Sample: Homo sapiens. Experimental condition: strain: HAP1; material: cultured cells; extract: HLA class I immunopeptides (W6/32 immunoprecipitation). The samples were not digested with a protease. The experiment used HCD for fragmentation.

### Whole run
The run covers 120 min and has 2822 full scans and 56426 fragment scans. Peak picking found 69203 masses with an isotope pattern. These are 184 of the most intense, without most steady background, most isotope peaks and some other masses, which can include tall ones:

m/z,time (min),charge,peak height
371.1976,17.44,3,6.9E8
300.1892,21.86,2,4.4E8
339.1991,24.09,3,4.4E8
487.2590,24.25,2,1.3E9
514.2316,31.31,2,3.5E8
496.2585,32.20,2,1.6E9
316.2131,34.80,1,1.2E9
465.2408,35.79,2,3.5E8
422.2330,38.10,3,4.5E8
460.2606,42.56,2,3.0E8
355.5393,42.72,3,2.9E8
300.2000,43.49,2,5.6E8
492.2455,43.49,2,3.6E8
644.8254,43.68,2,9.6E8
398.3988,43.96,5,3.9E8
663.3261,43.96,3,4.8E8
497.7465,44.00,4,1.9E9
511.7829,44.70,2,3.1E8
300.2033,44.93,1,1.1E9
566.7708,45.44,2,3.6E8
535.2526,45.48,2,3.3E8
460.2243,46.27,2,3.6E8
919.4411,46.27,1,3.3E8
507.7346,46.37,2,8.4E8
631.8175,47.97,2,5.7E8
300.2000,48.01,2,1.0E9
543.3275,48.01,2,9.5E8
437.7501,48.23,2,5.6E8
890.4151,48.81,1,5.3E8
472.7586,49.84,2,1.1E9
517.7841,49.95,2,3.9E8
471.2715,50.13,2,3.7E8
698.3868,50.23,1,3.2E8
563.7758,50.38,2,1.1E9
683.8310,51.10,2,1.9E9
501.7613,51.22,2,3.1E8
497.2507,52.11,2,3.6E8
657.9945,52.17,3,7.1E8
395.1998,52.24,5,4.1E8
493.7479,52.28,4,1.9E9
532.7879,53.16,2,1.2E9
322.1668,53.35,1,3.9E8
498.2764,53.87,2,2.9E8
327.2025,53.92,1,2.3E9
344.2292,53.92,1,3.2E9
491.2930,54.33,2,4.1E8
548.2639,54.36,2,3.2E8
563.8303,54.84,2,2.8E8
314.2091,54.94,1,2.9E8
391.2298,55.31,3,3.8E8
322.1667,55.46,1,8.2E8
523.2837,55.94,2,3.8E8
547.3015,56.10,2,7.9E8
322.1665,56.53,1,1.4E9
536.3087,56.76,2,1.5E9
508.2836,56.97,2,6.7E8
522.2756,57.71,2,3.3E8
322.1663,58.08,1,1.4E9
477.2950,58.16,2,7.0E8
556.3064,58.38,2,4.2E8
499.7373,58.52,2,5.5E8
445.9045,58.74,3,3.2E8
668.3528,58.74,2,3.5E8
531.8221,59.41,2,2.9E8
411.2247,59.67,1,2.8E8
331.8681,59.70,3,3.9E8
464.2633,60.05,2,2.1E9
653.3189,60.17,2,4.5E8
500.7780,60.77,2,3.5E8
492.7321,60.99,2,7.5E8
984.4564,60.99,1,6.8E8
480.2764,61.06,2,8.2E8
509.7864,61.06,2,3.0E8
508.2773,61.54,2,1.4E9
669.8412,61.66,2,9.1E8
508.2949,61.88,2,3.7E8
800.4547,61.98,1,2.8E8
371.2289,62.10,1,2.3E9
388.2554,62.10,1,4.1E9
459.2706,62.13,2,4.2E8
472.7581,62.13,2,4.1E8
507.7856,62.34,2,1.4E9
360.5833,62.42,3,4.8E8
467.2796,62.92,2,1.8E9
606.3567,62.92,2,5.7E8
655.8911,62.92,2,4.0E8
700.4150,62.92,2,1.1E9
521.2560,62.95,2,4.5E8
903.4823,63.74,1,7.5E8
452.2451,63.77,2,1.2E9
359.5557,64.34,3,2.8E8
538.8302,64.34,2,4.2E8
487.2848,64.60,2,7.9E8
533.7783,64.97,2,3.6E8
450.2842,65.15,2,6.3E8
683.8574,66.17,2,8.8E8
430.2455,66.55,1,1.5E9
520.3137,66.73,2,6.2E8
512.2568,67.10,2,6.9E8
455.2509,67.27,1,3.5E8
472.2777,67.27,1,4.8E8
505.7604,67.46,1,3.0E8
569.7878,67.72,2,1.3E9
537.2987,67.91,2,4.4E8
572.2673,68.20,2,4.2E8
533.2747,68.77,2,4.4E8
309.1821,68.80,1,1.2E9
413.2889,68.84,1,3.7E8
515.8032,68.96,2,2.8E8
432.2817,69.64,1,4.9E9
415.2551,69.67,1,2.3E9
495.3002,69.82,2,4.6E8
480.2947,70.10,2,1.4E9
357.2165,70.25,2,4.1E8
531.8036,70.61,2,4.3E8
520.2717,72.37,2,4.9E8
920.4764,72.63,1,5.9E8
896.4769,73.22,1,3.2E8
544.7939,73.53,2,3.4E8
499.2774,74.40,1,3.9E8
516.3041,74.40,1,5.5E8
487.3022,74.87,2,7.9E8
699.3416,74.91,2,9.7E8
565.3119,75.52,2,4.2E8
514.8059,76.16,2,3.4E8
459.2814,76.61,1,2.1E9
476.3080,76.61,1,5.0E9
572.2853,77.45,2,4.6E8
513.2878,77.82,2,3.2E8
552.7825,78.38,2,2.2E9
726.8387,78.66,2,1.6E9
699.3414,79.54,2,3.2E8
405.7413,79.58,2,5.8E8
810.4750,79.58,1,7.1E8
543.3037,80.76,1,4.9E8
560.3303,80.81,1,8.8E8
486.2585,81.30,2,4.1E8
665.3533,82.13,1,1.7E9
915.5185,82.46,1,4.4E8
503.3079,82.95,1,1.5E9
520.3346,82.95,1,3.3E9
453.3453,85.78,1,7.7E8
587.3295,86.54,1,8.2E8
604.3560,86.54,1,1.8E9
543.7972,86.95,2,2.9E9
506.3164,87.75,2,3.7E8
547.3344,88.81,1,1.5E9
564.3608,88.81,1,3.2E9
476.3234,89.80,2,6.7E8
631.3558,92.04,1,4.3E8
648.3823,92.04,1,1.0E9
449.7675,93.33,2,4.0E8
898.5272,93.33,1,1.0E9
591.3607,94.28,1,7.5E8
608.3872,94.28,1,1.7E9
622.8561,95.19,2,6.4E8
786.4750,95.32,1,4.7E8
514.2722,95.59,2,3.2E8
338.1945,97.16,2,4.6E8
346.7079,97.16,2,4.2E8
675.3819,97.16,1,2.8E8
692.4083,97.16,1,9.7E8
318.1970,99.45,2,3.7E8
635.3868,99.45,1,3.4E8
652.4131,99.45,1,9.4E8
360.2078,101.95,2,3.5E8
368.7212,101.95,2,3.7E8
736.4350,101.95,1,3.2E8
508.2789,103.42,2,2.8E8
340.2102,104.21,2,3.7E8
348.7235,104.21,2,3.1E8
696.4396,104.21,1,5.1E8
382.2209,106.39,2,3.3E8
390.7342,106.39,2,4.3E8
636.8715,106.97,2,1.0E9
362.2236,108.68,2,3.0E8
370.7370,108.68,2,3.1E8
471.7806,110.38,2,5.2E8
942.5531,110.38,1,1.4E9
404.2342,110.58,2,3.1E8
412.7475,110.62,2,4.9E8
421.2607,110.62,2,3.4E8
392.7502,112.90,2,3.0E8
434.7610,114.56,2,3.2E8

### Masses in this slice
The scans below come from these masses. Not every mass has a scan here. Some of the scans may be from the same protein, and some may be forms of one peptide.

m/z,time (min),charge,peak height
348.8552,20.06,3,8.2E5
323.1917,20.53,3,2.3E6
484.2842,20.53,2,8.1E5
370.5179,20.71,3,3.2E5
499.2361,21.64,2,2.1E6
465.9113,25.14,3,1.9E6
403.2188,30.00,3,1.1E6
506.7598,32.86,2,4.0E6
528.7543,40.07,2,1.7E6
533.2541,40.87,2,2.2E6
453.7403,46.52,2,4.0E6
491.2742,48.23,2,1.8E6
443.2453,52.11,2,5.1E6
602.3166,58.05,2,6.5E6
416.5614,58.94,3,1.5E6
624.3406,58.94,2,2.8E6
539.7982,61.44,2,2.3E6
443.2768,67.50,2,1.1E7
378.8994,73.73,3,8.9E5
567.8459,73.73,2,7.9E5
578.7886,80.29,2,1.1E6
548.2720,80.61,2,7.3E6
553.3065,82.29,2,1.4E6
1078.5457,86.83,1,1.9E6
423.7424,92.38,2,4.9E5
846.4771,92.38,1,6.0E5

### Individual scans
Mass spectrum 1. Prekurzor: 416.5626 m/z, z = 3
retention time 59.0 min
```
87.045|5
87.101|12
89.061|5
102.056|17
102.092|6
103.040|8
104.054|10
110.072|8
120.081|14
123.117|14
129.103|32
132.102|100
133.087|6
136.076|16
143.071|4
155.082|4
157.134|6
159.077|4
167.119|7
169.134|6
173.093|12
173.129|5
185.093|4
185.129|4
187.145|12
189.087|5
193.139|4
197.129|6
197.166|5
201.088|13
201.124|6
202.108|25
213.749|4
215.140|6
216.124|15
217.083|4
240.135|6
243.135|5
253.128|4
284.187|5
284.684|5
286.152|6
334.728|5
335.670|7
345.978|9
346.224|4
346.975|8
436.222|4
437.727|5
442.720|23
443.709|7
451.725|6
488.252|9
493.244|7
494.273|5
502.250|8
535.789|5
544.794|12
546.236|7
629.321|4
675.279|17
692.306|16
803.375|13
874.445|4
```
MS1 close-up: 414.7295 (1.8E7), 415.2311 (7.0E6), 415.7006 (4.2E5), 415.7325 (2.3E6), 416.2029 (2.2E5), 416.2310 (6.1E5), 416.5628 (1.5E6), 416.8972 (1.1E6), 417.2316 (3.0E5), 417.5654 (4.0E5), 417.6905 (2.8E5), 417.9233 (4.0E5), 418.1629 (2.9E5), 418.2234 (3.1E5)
Peaks accounted for:
m/z 132.102: y1+
m/z 286.152: b2+
m/z 546.236: b4+
m/z 675.279: b5+
m/z 803.375: b6+
m/z 451.725: b7++
m/z 502.250: b8++
m/z 442.720: b7-H2O++
m/z 493.244: b8-H2O++
m/z 102.056: immonium E
m/z 104.054: immonium M
Leading candidate: REMEEKVTLL 0.99
Protein: Serine/threonine-protein kinase Nek9 (NEK9, Q8TD19)

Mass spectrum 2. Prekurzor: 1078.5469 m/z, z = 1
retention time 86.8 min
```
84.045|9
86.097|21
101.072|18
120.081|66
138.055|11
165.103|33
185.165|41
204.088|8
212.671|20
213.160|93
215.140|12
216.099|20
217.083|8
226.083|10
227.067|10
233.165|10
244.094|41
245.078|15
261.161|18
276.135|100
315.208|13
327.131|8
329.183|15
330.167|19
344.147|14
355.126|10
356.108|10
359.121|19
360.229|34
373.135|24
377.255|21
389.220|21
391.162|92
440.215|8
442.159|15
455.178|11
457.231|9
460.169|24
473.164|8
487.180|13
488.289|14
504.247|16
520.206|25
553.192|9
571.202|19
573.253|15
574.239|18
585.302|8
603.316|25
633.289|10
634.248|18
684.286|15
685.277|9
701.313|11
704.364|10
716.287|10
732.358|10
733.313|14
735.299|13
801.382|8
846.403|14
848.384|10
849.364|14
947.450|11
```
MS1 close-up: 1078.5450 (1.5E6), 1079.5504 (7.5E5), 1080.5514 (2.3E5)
Peaks accounted for:
m/z 213.160: b2+
m/z 360.229: b3+
m/z 488.289: b4+
m/z 603.316: b5+
m/z 732.358: b6+
m/z 846.403: b7+
m/z 947.450: b8+
m/z 215.140: y2-H2O+
m/z 329.183: y3-H2O+
m/z 573.253: y5-H2O+
m/z 574.239: y5-NH3+
m/z 701.313: y6-H2O+
m/z 848.384: y7-H2O+
m/z 849.364: y7-NH3+
m/z 585.302: b5-H2O+
m/z 185.165: a2+
m/z 704.364: a6+
m/z 355.126: QDE-H2O internal
m/z 359.121: DEN internal
m/z 373.135: QDE internal
m/z 389.220: LFQ internal
m/z 391.162: FQD internal
m/z 460.169: DENT internal
m/z 487.180: QDEN internal
m/z 504.247: LFQD internal
m/z 520.206: FQDE internal
m/z 84.045: immonium E-H2O
m/z 86.097: immonium L/I
m/z 101.072: immonium Q
m/z 120.081: immonium F
Leading candidate: VLFQDENTL 0.99
Protein: Denticleless protein homolog (DTL, Q9NZJ0)

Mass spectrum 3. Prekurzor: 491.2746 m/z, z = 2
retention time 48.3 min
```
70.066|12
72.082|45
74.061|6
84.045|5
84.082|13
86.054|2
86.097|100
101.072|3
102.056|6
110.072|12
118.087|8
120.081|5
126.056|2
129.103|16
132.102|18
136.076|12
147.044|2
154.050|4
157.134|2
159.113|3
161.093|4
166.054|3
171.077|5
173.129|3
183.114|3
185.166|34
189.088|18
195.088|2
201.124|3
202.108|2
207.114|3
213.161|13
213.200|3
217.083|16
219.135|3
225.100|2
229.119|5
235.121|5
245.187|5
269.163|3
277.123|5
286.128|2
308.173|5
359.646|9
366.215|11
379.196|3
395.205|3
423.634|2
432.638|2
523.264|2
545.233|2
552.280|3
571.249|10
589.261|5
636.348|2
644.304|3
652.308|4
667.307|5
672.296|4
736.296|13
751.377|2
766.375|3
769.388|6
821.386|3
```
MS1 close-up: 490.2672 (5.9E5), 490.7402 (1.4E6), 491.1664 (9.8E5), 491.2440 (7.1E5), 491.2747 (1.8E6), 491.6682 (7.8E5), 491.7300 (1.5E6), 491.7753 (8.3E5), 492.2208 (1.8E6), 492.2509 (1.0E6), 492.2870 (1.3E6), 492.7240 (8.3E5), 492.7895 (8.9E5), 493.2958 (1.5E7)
Peaks accounted for: -
Leading candidate: unidentified

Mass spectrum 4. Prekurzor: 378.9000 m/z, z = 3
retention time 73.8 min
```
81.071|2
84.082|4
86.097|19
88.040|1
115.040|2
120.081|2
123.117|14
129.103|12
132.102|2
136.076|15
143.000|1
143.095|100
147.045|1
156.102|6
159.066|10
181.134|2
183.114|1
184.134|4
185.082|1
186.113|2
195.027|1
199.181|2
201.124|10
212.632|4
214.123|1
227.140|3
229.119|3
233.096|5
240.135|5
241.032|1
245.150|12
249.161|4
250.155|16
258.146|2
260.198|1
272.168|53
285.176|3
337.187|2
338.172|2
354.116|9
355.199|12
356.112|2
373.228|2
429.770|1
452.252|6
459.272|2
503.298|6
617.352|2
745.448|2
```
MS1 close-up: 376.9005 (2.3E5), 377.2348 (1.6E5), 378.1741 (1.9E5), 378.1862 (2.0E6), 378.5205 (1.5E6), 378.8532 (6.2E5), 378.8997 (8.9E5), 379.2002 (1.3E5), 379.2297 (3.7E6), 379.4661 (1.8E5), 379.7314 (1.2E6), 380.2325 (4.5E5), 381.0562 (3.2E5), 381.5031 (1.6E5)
Peaks accounted for:
m/z 132.102: y1+
m/z 260.198: y2+
m/z 617.352: y5+
m/z 745.448: y6+
m/z 373.228: y6++
m/z 429.770: y7++
m/z 249.161: a2+
m/z 84.082: immonium K-NH3
m/z 86.097: immonium L/I
m/z 88.040: immonium D
m/z 136.076: immonium Y
Leading candidate: YIIKDLEKL 0.90
Protein: Citron Rho-interacting kinase (CIT, O14578)

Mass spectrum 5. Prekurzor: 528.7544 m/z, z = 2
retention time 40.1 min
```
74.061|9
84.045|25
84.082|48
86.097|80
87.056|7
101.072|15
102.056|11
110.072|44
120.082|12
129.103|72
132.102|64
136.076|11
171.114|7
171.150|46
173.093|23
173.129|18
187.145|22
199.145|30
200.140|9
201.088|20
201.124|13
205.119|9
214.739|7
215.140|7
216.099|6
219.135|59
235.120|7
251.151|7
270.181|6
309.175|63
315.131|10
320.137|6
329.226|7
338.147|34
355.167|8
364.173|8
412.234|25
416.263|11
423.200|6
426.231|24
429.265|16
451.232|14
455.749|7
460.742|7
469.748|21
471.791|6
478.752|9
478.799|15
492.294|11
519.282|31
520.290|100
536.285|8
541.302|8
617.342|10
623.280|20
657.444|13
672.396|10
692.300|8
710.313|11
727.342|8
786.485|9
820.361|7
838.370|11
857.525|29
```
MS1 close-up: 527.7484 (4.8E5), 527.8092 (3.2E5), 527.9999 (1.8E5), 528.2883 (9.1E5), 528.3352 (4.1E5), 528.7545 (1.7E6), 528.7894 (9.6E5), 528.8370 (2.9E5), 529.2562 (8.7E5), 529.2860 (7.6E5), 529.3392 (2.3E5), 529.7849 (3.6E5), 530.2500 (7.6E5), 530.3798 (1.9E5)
Peaks accounted for:
m/z 132.102: y1+
m/z 219.135: y2+
m/z 201.088: b2+
m/z 338.147: b3+
m/z 451.232: b4+
m/z 623.280: b6+
m/z 710.313: b7+
m/z 838.370: b8+
m/z 201.124: y2-H2O+
m/z 320.137: b3-H2O+
m/z 692.300: b7-H2O+
m/z 820.361: b8-H2O+
m/z 173.093: a2+
m/z 423.200: HLGD internal
m/z 84.045: immonium E-H2O
m/z 86.097: immonium L/I
m/z 101.072: immonium Q
m/z 102.056: immonium E
m/z 110.072: immonium H
Leading candidate: AEHLGDSQSL 0.99
Protein: 1-phosphatidylinositol 3-phosphate 5-kinase (PIKFYVE, Q9Y2I7)

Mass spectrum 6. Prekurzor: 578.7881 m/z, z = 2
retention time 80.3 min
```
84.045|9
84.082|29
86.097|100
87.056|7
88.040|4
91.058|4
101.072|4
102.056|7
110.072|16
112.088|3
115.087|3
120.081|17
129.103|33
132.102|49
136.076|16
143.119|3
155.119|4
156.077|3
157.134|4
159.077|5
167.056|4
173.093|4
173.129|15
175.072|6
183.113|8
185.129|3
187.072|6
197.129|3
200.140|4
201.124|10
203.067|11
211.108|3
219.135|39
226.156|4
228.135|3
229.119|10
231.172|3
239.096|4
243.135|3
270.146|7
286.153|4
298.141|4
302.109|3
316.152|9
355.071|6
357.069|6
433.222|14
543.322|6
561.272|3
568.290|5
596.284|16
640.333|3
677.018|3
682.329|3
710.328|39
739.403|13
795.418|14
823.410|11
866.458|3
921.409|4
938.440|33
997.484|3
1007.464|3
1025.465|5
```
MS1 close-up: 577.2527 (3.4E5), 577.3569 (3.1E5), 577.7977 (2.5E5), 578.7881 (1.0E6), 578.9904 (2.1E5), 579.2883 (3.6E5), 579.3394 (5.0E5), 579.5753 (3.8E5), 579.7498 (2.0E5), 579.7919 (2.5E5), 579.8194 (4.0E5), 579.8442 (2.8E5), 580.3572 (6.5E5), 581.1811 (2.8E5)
Peaks accounted for:
m/z 132.102: y1+
m/z 219.135: y2+
m/z 286.153: b2+
m/z 433.222: b3+
m/z 596.284: b4+
m/z 710.328: b5+
m/z 823.410: b6+
m/z 938.440: b7+
m/z 1025.465: b8+
m/z 201.124: y2-H2O+
m/z 316.152: y3-H2O+
m/z 921.409: b7-NH3+
m/z 1007.464: b8-H2O+
m/z 568.290: a4+
m/z 682.329: a5+
m/z 795.418: a6+
m/z 997.484: a8+
m/z 175.072: DS-CO internal
m/z 200.140: NL-CO internal
m/z 203.067: DS internal
m/z 228.135: NL internal
m/z 229.119: LD internal
m/z 84.045: immonium E-H2O
m/z 86.097: immonium L/I
m/z 87.056: immonium N
m/z 88.040: immonium D
m/z 102.056: immonium E
m/z 112.088: immonium R-NH3
m/z 120.081: immonium F
m/z 136.076: immonium Y
Leading candidate: REFYNLDSL 0.99
Protein: Cytoplasmic dynein 2 heavy chain 1 (DYNC2H1, Q8NCM8)

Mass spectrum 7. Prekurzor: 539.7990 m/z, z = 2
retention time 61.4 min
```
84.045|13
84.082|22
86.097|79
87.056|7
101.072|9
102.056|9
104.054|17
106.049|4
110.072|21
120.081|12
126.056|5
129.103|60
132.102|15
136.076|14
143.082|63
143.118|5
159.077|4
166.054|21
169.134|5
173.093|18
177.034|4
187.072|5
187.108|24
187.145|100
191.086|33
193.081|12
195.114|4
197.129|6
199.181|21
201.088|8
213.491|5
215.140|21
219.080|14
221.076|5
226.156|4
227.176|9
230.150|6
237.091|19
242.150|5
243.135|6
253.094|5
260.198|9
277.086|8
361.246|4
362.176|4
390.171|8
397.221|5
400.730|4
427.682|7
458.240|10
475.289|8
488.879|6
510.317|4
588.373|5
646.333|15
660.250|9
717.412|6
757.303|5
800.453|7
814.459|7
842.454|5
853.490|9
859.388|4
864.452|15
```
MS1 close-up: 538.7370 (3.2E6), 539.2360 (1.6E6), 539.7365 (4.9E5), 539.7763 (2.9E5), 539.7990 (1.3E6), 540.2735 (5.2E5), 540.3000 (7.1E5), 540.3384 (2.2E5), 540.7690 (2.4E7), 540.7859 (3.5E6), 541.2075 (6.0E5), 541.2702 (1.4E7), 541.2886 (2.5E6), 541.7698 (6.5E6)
Peaks accounted for:
m/z 588.373: y6+
m/z 717.412: y7+
m/z 864.452: y8+
m/z 215.140: b2+
m/z 362.176: b3+
m/z 129.103: y1-H2O+
m/z 800.453: y8-CH4SO+
m/z 197.129: b2-H2O+
m/z 187.145: a2+
m/z 242.150: AAV internal
m/z 390.171: LM[Oxidation]E internal
m/z 84.045: immonium E-H2O
m/z 84.082: immonium K-NH3
m/z 86.097: immonium L/I
m/z 102.056: immonium E
m/z 104.054: immonium M
Leading candidate: TLM[Oxidation]ESLAAVK 0.35

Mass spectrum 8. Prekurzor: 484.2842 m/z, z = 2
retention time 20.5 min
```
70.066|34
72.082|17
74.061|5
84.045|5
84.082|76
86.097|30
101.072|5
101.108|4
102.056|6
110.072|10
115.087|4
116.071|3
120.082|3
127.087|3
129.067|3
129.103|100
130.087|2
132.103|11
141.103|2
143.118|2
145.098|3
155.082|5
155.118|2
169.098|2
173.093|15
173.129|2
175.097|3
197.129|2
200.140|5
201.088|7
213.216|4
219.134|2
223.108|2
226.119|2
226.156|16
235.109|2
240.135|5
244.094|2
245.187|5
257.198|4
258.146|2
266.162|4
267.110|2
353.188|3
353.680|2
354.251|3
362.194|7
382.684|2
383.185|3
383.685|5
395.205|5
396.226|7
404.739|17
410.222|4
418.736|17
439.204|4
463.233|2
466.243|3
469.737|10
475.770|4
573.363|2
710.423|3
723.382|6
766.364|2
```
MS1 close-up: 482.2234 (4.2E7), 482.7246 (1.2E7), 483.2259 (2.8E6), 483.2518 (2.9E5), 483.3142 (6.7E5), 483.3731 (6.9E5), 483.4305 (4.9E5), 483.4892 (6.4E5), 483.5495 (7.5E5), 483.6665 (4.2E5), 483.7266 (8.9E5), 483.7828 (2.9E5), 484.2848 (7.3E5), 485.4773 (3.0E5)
Peaks accounted for:
m/z 132.103: y1+
m/z 245.187: y2+
m/z 573.363: y5+
m/z 710.423: y6+
m/z 258.146: b2+
m/z 395.205: b3+
m/z 723.382: b6+
m/z 362.194: b6++
m/z 418.736: b7++
m/z 240.135: b2-H2O+
m/z 353.188: b6-H2O++
m/z 353.680: b6-NH3++
m/z 410.222: b7-NH3++
m/z 101.108: a1+
m/z 475.770: precursor-NH3++
m/z 466.243: EHKA internal
m/z 84.045: immonium E-H2O
m/z 84.082: immonium K-NH3
m/z 86.097: immonium L/I
m/z 102.056: immonium E
m/z 110.072: immonium H
Leading candidate: KEHKAEIL 0.95
Protein: Citron Rho-interacting kinase (CIT, O14578)

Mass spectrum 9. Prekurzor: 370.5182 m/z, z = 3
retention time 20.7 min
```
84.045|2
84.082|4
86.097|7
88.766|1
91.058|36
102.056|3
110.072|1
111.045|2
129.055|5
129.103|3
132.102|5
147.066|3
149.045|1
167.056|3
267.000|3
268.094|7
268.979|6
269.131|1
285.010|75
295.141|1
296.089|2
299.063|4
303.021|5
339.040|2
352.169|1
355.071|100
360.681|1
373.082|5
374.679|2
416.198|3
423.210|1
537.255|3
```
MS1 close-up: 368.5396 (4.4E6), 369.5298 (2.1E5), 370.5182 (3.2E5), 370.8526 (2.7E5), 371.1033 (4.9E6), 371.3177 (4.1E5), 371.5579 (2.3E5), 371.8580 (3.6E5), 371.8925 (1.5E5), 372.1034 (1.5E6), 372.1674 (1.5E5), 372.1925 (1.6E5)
Peaks accounted for:
m/z 132.102: y1+
m/z 423.210: b3+
m/z 537.255: b4+
m/z 269.131: b4++
m/z 374.679: b6++
m/z 416.198: b7-H2O++
m/z 84.045: immonium E-H2O
m/z 86.097: immonium L/I
m/z 102.056: immonium E
m/z 110.072: immonium H
Leading candidate: REHNPNTEL 0.90
Protein: Manganese-dependent ADP-ribose/CDP-alcohol diphosphatase (ADPRM, Q3LIE5)

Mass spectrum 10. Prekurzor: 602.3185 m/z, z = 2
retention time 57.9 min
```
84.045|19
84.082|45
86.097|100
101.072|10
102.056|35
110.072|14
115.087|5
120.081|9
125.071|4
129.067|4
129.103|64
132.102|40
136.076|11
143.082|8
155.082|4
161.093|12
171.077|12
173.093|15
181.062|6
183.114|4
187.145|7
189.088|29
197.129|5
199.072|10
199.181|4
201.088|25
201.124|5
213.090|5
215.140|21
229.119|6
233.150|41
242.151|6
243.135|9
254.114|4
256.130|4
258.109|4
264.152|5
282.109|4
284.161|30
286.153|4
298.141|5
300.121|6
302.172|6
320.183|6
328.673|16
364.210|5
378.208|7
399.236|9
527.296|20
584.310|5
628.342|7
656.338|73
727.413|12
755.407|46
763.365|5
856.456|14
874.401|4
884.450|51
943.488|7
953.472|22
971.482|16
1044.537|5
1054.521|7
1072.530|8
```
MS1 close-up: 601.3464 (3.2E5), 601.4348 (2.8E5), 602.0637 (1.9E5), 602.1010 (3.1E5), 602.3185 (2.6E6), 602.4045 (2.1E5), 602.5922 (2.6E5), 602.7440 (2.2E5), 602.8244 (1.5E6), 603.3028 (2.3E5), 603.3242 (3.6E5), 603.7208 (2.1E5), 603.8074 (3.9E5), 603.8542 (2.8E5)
Peaks accounted for:
m/z 132.102: y1+
m/z 233.150: y2+
m/z 320.183: y3+
m/z 286.153: b2+
m/z 399.236: b3+
m/z 527.296: b4+
m/z 656.338: b5+
m/z 328.673: b5++
m/z 755.407: b6+
m/z 378.208: b6++
m/z 884.450: b7+
m/z 971.482: b8+
m/z 1072.530: b9+
m/z 215.140: y2-H2O+
m/z 302.172: y3-H2O+
m/z 953.472: b8-H2O+
m/z 1054.521: b9-H2O+
m/z 628.342: a5+
m/z 727.413: a6+
m/z 856.456: a7+
m/z 943.488: a8+
m/z 1044.537: a9+
m/z 161.093: ST-CO internal
m/z 171.077: ST-H2O internal
m/z 189.088: ST internal
m/z 201.124: EV-CO internal
m/z 229.119: EV internal
m/z 242.151: LQ internal
m/z 243.135: EL internal
m/z 258.109: QE internal
m/z 84.045: immonium E-H2O
m/z 86.097: immonium L/I
m/z 101.072: immonium Q
m/z 102.056: immonium E
Leading candidate: RELQEVESTL 0.99
Protein: Neugrin (NGRN, Q9NPE2)

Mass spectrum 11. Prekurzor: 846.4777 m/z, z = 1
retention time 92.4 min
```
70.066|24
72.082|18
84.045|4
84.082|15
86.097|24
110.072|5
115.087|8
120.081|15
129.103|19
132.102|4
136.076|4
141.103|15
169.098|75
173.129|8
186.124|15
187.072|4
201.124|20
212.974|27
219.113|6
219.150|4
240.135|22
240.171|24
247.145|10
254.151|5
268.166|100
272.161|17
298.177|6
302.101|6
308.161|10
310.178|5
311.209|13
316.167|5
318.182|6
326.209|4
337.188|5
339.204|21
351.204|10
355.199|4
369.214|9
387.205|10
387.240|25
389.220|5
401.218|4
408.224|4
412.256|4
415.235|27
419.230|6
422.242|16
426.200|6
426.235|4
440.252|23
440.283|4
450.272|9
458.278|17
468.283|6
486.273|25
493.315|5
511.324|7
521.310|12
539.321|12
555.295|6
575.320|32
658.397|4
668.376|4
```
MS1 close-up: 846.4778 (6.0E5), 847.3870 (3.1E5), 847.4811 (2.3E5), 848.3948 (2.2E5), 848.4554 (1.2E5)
Peaks accounted for:
m/z 308.161: y3+
m/z 575.320: y6+
m/z 201.124: b2+
m/z 272.161: b3+
m/z 369.214: b4+
m/z 440.252: b5+
m/z 539.321: b6+
m/z 389.220: y4-H2O+
m/z 351.204: b4-H2O+
m/z 422.242: b5-H2O+
m/z 521.310: b6-H2O+
m/z 668.376: b7-H2O+
m/z 173.129: a2+
m/z 412.256: a5+
m/z 511.324: a6+
m/z 240.135: APA internal
m/z 268.166: PAV internal
m/z 318.182: AVF internal
m/z 339.204: APAV internal
m/z 415.235: PAVF internal
m/z 486.273: PAVFA internal
m/z 70.066: immonium P
m/z 72.082: immonium V
m/z 86.097: immonium L/I
m/z 120.081: immonium F
Leading candidate: SLAPAVFAA 0.99
Protein: Citron Rho-interacting kinase (CIT, O14578)

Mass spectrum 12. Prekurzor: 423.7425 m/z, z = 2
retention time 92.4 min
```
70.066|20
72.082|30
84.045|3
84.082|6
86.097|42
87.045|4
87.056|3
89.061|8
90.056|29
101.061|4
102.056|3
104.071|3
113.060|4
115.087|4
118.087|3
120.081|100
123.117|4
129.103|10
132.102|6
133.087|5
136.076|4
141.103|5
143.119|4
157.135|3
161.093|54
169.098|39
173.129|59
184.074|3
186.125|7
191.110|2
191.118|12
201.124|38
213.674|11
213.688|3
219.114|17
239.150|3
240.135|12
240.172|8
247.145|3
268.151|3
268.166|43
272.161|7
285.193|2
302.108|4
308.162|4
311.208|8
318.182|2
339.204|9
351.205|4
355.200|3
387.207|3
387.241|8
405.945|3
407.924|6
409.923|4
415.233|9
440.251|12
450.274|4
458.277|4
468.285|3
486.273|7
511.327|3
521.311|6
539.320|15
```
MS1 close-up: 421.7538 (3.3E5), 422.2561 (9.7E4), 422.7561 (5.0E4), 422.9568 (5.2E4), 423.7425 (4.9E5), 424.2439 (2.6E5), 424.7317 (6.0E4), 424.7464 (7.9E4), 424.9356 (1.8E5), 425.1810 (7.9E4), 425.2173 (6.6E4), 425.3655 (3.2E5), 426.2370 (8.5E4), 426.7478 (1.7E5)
Same neutral mass as scan 11, at another charge and at about the same time. The peaks in common include that scan's b2+, b3+, b5+, b6+ and y3+.
Peaks accounted for:
m/z 90.056: y1+
m/z 161.093: y2+
m/z 308.162: y3+
m/z 201.124: b2+
m/z 272.161: b3+
m/z 440.251: b5+
m/z 539.320: b6+
m/z 351.205: b4-H2O+
m/z 521.311: b6-H2O+
m/z 173.129: a2+
m/z 511.327: a6+
m/z 141.103: AP-CO internal
m/z 169.098: AP internal
m/z 191.118: FA-CO internal
m/z 219.114: FA internal
m/z 240.135: APA internal
m/z 247.145: VF internal
m/z 268.166: PAV internal
m/z 318.182: AVF internal
m/z 339.204: APAV internal
m/z 415.233: PAVF internal
m/z 486.273: PAVFA internal
m/z 70.066: immonium P
m/z 72.082: immonium V
m/z 86.097: immonium L/I
m/z 120.081: immonium F
Leading candidate: SLAPAVFAA 0.99
Protein: Citron Rho-interacting kinase (CIT, O14578)

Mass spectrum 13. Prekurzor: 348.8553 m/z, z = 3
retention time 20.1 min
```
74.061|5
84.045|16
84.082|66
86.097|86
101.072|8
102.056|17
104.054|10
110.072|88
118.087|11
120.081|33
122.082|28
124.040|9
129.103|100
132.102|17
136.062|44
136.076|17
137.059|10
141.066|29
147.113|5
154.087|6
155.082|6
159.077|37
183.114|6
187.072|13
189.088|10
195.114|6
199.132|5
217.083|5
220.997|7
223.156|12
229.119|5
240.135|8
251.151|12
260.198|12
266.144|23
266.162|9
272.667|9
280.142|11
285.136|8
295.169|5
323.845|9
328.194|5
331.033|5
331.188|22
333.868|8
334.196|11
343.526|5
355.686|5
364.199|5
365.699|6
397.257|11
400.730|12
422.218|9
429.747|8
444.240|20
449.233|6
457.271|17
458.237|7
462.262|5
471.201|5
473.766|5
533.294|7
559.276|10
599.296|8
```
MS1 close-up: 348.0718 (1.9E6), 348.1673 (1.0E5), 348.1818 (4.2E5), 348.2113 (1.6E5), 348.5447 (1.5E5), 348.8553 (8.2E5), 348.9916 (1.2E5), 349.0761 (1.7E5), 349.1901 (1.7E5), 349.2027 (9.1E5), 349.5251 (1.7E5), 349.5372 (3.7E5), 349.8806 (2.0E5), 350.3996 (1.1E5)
Peaks accounted for:
m/z 132.102: y1+
m/z 260.198: y2+
m/z 397.257: y3+
m/z 199.132: y3++
m/z 272.667: y4++
m/z 365.699: y6++
m/z 429.747: y7++
m/z 187.072: b2+
m/z 159.077: a2+
m/z 471.201: GEFH internal
m/z 84.045: immonium E-H2O
m/z 84.082: immonium K-NH3
m/z 86.097: immonium L/I
m/z 102.056: immonium E
m/z 110.072: immonium H
m/z 120.081: immonium F
Leading candidate: GEKGEFHKL 0.99
Protein: Nuclear prelamin A recognition factor (NARF, Q9UHQ1)

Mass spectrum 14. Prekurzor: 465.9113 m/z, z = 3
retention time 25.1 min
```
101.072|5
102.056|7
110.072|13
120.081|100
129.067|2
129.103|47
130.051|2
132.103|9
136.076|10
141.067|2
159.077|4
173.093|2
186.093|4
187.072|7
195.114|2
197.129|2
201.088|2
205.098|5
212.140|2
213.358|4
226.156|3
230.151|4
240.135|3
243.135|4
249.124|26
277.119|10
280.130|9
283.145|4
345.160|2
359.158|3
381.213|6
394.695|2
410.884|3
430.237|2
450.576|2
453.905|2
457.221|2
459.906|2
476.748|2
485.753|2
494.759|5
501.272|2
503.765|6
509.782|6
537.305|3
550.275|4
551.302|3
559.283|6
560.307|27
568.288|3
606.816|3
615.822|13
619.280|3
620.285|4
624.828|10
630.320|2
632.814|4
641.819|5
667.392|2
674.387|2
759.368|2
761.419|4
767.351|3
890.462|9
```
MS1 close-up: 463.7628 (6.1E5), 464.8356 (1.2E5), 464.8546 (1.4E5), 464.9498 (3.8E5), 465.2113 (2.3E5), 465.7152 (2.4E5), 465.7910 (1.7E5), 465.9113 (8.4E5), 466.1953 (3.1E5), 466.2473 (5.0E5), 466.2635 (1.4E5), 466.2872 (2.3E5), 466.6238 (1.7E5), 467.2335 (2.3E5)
Peaks accounted for:
m/z 132.103: y1+
m/z 674.387: y5+
m/z 761.419: y6+
m/z 381.213: y6++
m/z 890.462: y7+
m/z 509.782: y8++
m/z 560.307: y9++
m/z 624.828: y10++
m/z 277.119: b2+
m/z 568.288: b9++
m/z 632.814: b10++
m/z 243.135: y2-H2O+
m/z 501.272: y8-NH3++
m/z 551.302: y9-H2O++
m/z 615.822: y10-H2O++
m/z 559.283: b9-H2O++
m/z 249.124: a2+
m/z 459.906: precursor-H2O+++
m/z 212.140: TK-H2O internal
m/z 230.151: TK internal
m/z 102.056: immonium E
m/z 120.081: immonium F
Leading candidate: FETKESRKEEL 0.99
Protein: Destrin (DSTN, P60981)

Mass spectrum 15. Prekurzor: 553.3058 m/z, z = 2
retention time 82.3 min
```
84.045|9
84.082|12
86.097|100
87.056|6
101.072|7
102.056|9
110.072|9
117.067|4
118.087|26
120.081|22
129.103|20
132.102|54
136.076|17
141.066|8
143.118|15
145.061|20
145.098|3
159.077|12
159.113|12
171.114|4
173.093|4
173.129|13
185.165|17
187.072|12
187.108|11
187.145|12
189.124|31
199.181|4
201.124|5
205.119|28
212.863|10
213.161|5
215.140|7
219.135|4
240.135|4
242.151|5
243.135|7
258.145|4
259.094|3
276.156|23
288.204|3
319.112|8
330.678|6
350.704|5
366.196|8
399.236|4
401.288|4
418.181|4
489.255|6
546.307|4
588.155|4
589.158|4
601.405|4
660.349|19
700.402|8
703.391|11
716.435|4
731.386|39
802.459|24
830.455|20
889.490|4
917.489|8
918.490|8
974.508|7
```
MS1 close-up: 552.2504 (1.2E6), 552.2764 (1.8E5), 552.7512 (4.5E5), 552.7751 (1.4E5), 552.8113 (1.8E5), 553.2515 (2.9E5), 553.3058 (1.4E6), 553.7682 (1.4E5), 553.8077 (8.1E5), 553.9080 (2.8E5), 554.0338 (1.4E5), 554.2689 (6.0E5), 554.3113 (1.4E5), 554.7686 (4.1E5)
Peaks accounted for:
m/z 132.102: y1+
m/z 189.124: y2+
m/z 276.156: y3+
m/z 399.236: b3+
m/z 546.307: b4+
m/z 660.349: b5+
m/z 330.678: b5++
m/z 731.386: b6+
m/z 366.196: b6++
m/z 830.455: b7+
m/z 917.489: b8+
m/z 974.508: b9+
m/z 171.114: y2-H2O+
m/z 258.145: y3-H2O+
m/z 703.391: a6+
m/z 802.459: a7+
m/z 889.490: a8+
m/z 117.067: SG-CO internal
m/z 145.061: SG internal
m/z 159.113: VS-CO internal
m/z 187.108: VS internal
m/z 215.140: EL-CO internal
m/z 243.135: EL internal
m/z 84.045: immonium E-H2O
m/z 86.097: immonium L/I
m/z 87.056: immonium N
m/z 102.056: immonium E
m/z 120.081: immonium F
m/z 918.490: b8+ M+1
Leading candidate: RELFNAVSGL 0.99
Protein: Serine/threonine-protein kinase RIO3 (RIOK3, O14730)

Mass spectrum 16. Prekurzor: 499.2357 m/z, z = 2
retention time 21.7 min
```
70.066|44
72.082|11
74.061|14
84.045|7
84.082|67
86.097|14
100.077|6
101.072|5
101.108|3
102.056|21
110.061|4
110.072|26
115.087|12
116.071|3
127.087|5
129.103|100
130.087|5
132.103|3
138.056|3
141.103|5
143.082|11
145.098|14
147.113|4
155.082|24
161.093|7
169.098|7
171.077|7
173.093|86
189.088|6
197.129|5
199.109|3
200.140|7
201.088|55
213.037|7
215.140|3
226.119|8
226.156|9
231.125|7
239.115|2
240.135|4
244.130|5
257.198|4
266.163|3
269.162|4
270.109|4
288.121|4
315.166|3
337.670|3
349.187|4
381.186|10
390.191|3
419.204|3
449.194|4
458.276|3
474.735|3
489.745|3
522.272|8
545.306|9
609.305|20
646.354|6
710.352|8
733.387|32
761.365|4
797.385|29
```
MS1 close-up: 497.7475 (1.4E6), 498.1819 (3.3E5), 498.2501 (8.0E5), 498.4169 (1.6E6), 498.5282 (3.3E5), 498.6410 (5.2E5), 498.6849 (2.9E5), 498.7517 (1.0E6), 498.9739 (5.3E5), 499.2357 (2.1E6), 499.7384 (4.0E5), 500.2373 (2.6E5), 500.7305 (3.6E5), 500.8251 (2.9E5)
Peaks accounted for:
m/z 132.103: y1+
m/z 522.272: y4+
m/z 609.305: y5+
m/z 710.352: y6+
m/z 797.385: y7+
m/z 201.088: b2+
m/z 288.121: b3+
m/z 215.140: y2-CH4SO+
m/z 458.276: y4-CH4SO+
m/z 545.306: y5-CH4SO+
m/z 646.354: y6-CH4SO+
m/z 733.387: y7-CH4SO+
m/z 390.191: y7-H2O++
m/z 270.109: b3-H2O+
m/z 173.093: a2+
m/z 74.061: immonium T
m/z 84.045: immonium E-H2O
m/z 86.097: immonium L/I
m/z 102.056: immonium E
Leading candidate: AESTSSRM[Oxidation]L 0.99
Protein: Cell division control protein 45 homolog (CDC45, O75419)

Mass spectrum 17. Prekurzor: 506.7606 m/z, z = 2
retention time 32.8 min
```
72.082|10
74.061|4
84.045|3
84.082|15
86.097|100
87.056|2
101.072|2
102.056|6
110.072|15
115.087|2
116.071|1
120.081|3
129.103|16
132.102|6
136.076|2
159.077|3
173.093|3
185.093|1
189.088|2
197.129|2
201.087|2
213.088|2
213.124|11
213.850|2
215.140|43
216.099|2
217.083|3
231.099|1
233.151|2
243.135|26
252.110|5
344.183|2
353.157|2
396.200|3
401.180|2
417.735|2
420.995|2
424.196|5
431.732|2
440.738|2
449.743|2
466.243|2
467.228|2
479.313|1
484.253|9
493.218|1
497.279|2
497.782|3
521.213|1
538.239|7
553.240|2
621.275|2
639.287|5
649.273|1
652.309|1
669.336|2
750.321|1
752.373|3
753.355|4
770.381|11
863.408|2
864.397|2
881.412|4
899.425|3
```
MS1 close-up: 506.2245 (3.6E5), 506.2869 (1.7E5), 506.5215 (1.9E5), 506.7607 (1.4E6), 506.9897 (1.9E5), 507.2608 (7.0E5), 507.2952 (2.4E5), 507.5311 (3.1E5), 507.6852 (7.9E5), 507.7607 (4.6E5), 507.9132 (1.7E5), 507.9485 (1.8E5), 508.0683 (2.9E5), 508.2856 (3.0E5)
Peaks accounted for:
m/z 132.102: y1+
m/z 233.151: y2+
m/z 484.253: y4+
m/z 669.336: y6+
m/z 770.381: y7+
m/z 899.425: y8+
m/z 243.135: b2+
m/z 344.183: b3+
m/z 881.412: b8+
m/z 466.243: y4-H2O+
m/z 467.228: y4-NH3+
m/z 652.309: y6-NH3+
m/z 752.373: y7-H2O+
m/z 753.355: y7-NH3+
m/z 863.408: b8-H2O+
m/z 215.140: a2+
m/z 159.077: TG internal
m/z 213.088: ET-H2O internal
m/z 216.099: NT internal
m/z 231.099: ET internal
m/z 252.110: HN internal
m/z 353.157: HNT internal
m/z 424.196: TGQH internal
m/z 74.061: immonium T
m/z 84.045: immonium E-H2O
m/z 86.097: immonium L/I
m/z 87.056: immonium N
m/z 101.072: immonium Q
m/z 102.056: immonium E
m/z 110.072: immonium H
Leading candidate: IETGQHNTL 0.99
Protein: Cytoplasmic dynein 2 heavy chain 1 (DYNC2H1, Q8NCM8)

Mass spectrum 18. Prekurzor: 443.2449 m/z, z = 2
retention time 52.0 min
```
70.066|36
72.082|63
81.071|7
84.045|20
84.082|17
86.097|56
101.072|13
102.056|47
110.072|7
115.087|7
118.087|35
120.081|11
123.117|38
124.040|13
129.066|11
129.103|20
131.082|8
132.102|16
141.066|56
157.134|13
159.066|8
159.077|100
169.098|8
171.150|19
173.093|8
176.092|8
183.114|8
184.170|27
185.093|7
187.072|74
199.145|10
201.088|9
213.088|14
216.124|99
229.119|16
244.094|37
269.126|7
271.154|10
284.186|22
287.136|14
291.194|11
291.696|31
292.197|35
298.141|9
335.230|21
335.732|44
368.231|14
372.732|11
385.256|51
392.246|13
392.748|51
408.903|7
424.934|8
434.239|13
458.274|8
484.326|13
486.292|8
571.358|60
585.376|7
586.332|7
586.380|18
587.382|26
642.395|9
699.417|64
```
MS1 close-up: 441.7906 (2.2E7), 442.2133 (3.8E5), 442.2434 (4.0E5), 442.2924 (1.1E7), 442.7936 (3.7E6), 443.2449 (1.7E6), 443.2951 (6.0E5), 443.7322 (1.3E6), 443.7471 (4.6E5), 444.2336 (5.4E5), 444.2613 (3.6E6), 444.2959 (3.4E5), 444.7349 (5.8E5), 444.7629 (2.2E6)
Peaks accounted for:
m/z 132.102: y1+
m/z 385.256: y3+
m/z 484.326: y4+
m/z 571.358: y5+
m/z 642.395: y6+
m/z 699.417: y7+
m/z 187.072: b2+
m/z 244.094: b3+
m/z 368.231: y3-NH3+
m/z 159.077: a2+
m/z 434.239: precursor-H2O++
m/z 70.066: immonium P
m/z 72.082: immonium V
m/z 84.045: immonium E-H2O
m/z 86.097: immonium L/I
m/z 102.056: immonium E
Leading candidate: GEGASVPRL 0.99
Protein: TATA box-binding protein-associated factor RNA polymerase I subunit C (TAF1C, Q15572)

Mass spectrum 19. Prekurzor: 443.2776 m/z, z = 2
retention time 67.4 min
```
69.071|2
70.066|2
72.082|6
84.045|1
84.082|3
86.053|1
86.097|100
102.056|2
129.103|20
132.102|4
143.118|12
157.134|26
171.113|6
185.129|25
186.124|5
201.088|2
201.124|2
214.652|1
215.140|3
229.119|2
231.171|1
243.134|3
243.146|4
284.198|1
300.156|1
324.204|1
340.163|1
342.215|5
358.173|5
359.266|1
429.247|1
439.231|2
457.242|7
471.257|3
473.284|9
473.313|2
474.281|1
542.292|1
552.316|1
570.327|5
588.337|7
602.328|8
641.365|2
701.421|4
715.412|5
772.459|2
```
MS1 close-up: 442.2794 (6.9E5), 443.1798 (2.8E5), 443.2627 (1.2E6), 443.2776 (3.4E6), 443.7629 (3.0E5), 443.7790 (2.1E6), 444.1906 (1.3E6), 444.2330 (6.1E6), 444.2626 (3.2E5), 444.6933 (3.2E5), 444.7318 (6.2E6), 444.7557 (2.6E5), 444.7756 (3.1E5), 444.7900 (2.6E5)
Peaks accounted for:
m/z 132.102: y1+
m/z 231.171: y2+
m/z 359.266: y3+
m/z 473.313: y5+
m/z 588.337: y6+
m/z 701.421: y7+
m/z 772.459: y8+
m/z 185.129: b2+
m/z 570.327: y6-H2O+
m/z 157.134: a2+
m/z 186.124: GK internal
m/z 201.124: ID-CO internal
m/z 229.119: ID internal
m/z 243.146: GGK internal
m/z 300.156: AID internal
m/z 342.215: GGKV internal
m/z 358.173: DGGK internal
m/z 72.082: immonium V
m/z 84.082: immonium K-NH3
m/z 86.097: immonium L/I
Leading candidate: IAIDGGKVL 0.99
Protein: SUMO-specific isopeptidase USPL1 (USPL1, Q5W0Q7)

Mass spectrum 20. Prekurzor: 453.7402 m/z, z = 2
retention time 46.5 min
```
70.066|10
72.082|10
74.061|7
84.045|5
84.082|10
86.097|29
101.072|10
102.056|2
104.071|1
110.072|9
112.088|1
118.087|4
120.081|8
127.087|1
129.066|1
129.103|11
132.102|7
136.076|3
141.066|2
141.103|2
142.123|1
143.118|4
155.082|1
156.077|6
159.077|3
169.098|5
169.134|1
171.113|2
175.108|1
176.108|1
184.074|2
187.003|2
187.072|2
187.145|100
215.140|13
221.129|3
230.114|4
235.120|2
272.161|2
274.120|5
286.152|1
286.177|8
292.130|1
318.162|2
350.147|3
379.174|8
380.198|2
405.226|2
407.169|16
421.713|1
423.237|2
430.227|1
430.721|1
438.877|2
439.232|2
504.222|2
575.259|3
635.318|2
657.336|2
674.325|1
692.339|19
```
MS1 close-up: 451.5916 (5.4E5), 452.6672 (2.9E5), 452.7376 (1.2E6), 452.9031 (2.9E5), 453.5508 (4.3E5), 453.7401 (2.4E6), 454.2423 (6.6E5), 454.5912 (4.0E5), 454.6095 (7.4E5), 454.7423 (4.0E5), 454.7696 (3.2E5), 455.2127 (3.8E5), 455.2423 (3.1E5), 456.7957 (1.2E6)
Peaks accounted for:
m/z 118.087: y1+
m/z 286.177: y3+
m/z 423.237: y4+
m/z 635.318: y6+
m/z 318.162: y6++
m/z 692.339: y7+
m/z 215.140: b2+
m/z 272.161: b3+
m/z 171.113: y2-H2O+
m/z 405.226: y4-H2O+
m/z 674.325: y7-H2O+
m/z 74.061: a1+
m/z 187.145: a2+
m/z 127.087: GP-CO internal
m/z 141.103: PA-CO internal
m/z 155.082: GP internal
m/z 169.098: PA internal
m/z 235.120: HP internal
m/z 350.147: PDH internal
m/z 407.169: GPDH internal
m/z 70.066: immonium P
m/z 72.082: immonium V
m/z 86.097: immonium L/I
m/z 110.072: immonium H
Leading candidate: TLGPDHPAV 0.99
Protein: Kinesin light chain 4 (KLC4, Q9NSK0)

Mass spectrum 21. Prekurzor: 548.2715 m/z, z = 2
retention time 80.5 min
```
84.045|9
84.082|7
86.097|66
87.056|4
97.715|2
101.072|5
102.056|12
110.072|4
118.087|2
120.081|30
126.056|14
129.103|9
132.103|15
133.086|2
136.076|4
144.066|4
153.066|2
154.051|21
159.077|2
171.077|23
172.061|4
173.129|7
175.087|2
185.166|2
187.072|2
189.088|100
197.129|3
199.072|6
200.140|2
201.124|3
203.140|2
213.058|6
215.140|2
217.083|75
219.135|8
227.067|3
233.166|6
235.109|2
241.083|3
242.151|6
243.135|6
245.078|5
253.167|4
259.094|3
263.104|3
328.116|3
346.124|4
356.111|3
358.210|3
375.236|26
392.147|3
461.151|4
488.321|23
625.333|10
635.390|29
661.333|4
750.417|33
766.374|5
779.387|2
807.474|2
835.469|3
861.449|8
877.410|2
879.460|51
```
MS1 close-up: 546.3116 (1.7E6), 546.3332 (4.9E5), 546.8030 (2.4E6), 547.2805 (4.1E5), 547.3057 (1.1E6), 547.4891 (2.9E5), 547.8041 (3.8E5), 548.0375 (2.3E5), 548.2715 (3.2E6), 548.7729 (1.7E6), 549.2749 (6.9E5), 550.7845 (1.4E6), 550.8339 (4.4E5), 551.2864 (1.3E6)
Peaks accounted for:
m/z 132.103: y1+
m/z 219.135: y2+
m/z 375.236: y3+
m/z 488.321: y4+
m/z 635.390: y5+
m/z 750.417: y6+
m/z 879.460: y7+
m/z 217.083: b2+
m/z 346.124: b3+
m/z 461.151: b4+
m/z 877.410: b7+
m/z 201.124: y2-H2O+
m/z 358.210: y3-NH3+
m/z 861.449: y7-H2O+
m/z 199.072: b2-H2O+
m/z 328.116: b3-H2O+
m/z 189.088: a2+
m/z 227.067: ED-H2O internal
m/z 235.109: DF-CO internal
m/z 241.083: EE-H2O internal
m/z 245.078: ED internal
m/z 259.094: EE internal
m/z 263.104: DF internal
m/z 392.147: EDF internal
m/z 84.045: immonium E-H2O
m/z 86.097: immonium L/I
m/z 102.056: immonium E
m/z 120.081: immonium F
Leading candidate: SEEDFIRSL 0.99
Protein: 1-phosphatidylinositol 3-phosphate 5-kinase (PIKFYVE, Q9Y2I7)

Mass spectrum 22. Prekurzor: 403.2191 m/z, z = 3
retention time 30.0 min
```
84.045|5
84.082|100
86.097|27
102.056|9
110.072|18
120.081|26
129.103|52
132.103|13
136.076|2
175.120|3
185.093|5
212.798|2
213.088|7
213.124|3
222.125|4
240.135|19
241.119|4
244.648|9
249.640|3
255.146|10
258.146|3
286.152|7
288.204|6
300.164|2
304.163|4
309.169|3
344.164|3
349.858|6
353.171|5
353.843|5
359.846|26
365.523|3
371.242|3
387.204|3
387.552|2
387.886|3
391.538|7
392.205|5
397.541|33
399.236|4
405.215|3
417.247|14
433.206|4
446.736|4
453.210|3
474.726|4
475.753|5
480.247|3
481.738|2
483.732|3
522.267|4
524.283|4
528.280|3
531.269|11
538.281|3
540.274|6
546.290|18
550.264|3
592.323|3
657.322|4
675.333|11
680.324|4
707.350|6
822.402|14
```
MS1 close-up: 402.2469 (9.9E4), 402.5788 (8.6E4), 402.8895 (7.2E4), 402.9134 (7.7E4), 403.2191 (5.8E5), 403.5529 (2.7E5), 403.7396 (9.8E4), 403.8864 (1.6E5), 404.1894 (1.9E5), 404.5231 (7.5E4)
Peaks accounted for:
m/z 132.103: y1+
m/z 288.204: y2+
m/z 417.247: y3+
m/z 546.290: y4+
m/z 675.333: y5+
m/z 822.402: y6+
m/z 475.753: y7++
m/z 540.274: y8++
m/z 258.146: b2+
m/z 399.236: y3-H2O+
m/z 528.280: y4-H2O+
m/z 657.322: y5-H2O+
m/z 531.269: y8-H2O++
m/z 240.135: b2-H2O+
m/z 241.119: b2-NH3+
m/z 397.541: precursor-NH3+++
m/z 387.204: EKF-H2O internal
m/z 405.215: EKF internal
m/z 84.045: immonium E-H2O
m/z 84.082: immonium K-NH3
m/z 86.097: immonium L/I
m/z 102.056: immonium E
m/z 120.081: immonium F
Leading candidate: KEKFEEERL 0.99
Protein: Kinesin-like protein KIF16B (KIF16B, Q96L93)

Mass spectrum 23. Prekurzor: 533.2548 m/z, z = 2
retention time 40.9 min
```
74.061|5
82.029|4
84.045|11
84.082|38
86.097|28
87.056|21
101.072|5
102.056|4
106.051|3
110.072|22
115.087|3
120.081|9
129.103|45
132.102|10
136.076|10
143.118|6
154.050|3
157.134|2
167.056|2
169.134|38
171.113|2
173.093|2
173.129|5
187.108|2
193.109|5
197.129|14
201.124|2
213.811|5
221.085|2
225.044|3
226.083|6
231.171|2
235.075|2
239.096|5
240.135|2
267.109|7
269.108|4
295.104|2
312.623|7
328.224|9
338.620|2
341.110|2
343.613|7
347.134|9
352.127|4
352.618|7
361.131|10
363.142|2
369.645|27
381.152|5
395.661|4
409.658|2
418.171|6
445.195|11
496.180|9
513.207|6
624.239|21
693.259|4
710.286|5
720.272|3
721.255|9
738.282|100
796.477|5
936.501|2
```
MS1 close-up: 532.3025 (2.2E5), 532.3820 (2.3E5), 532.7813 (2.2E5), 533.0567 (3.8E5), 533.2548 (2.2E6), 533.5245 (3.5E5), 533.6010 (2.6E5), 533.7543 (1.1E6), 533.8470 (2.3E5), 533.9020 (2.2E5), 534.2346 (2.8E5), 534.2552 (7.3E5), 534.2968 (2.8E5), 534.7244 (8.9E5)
Peaks accounted for:
m/z 132.102: y1+
m/z 231.171: y2+
m/z 328.224: y3+
m/z 267.109: b2+
m/z 381.152: b3+
m/z 496.180: b4+
m/z 624.239: b5+
m/z 312.623: b5++
m/z 738.282: b6+
m/z 369.645: b6++
m/z 418.171: b7++
m/z 363.142: b3-H2O+
m/z 720.272: b6-H2O+
m/z 721.255: b6-NH3+
m/z 361.131: b6-NH3++
m/z 409.658: b7-NH3++
m/z 710.286: a6+
m/z 169.134: PV-CO internal
m/z 197.129: PV internal
m/z 84.045: immonium E-H2O
m/z 86.097: immonium L/I
m/z 87.056: immonium N
m/z 101.072: immonium Q
m/z 102.056: immonium E
m/z 110.072: immonium H
Leading candidate: HENDQNPVL 0.99
Protein: WD repeat-containing protein 35 (WDR35, Q9P2L0)

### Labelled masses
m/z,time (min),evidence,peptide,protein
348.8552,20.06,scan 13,GEKGEFHKL,NARF
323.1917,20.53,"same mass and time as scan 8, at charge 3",KEHKAEIL,CIT
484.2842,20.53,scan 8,KEHKAEIL,CIT
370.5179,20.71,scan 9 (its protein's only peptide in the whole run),REHNPNTEL,ADPRM (rests on one peptide)
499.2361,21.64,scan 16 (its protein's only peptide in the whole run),AESTSSRM[Oxidation]L,CDC45 (rests on one peptide)
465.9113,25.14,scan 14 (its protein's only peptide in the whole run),FETKESRKEEL,DSTN (rests on one peptide)
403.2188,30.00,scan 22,KEKFEEERL,KIF16B
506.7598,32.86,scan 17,IETGQHNTL,DYNC2H1
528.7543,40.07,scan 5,AEHLGDSQSL,PIKFYVE
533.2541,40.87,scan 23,HENDQNPVL,WDR35
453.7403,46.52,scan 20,TLGPDHPAV,KLC4
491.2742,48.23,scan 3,unassigned,-
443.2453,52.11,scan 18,GEGASVPRL,TAF1C
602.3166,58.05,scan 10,RELQEVESTL,NGRN
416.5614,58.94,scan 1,REMEEKVTLL,NEK9
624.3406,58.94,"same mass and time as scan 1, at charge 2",REMEEKVTLL,NEK9
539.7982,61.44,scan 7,TLM[Oxidation]ESLAAVK (only a guess),-
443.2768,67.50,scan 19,IAIDGGKVL,USPL1
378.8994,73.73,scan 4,YIIKDLEKL,CIT
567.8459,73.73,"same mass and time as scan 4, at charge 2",YIIKDLEKL,CIT
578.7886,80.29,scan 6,REFYNLDSL,DYNC2H1
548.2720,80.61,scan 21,SEEDFIRSL,PIKFYVE
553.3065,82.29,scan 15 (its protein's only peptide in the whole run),RELFNAVSGL,RIOK3 (rests on one peptide)
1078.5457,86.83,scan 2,VLFQDENTL,DTL
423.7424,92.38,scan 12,SLAPAVFAA,CIT
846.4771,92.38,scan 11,SLAPAVFAA,CIT

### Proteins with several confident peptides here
- Scans 4, 8, 11 and 12: 3 peptides of Citron Rho-interacting kinase (CIT, O14578). These scans cover residues 1094-1101, 1636-1644 and 1771-1779 of its 2027 residues.
- Scans 5 and 21: 2 peptides of 1-phosphatidylinositol 3-phosphate 5-kinase (PIKFYVE, Q9Y2I7). These scans cover residues 1139-1148 and 1841-1849 of its 2098 residues.
- Scans 6 and 17: 2 peptides of Cytoplasmic dynein 2 heavy chain 1 (DYNC2H1, Q8NCM8). These scans cover residues 207-215 and 1068-1076 of its 4307 residues.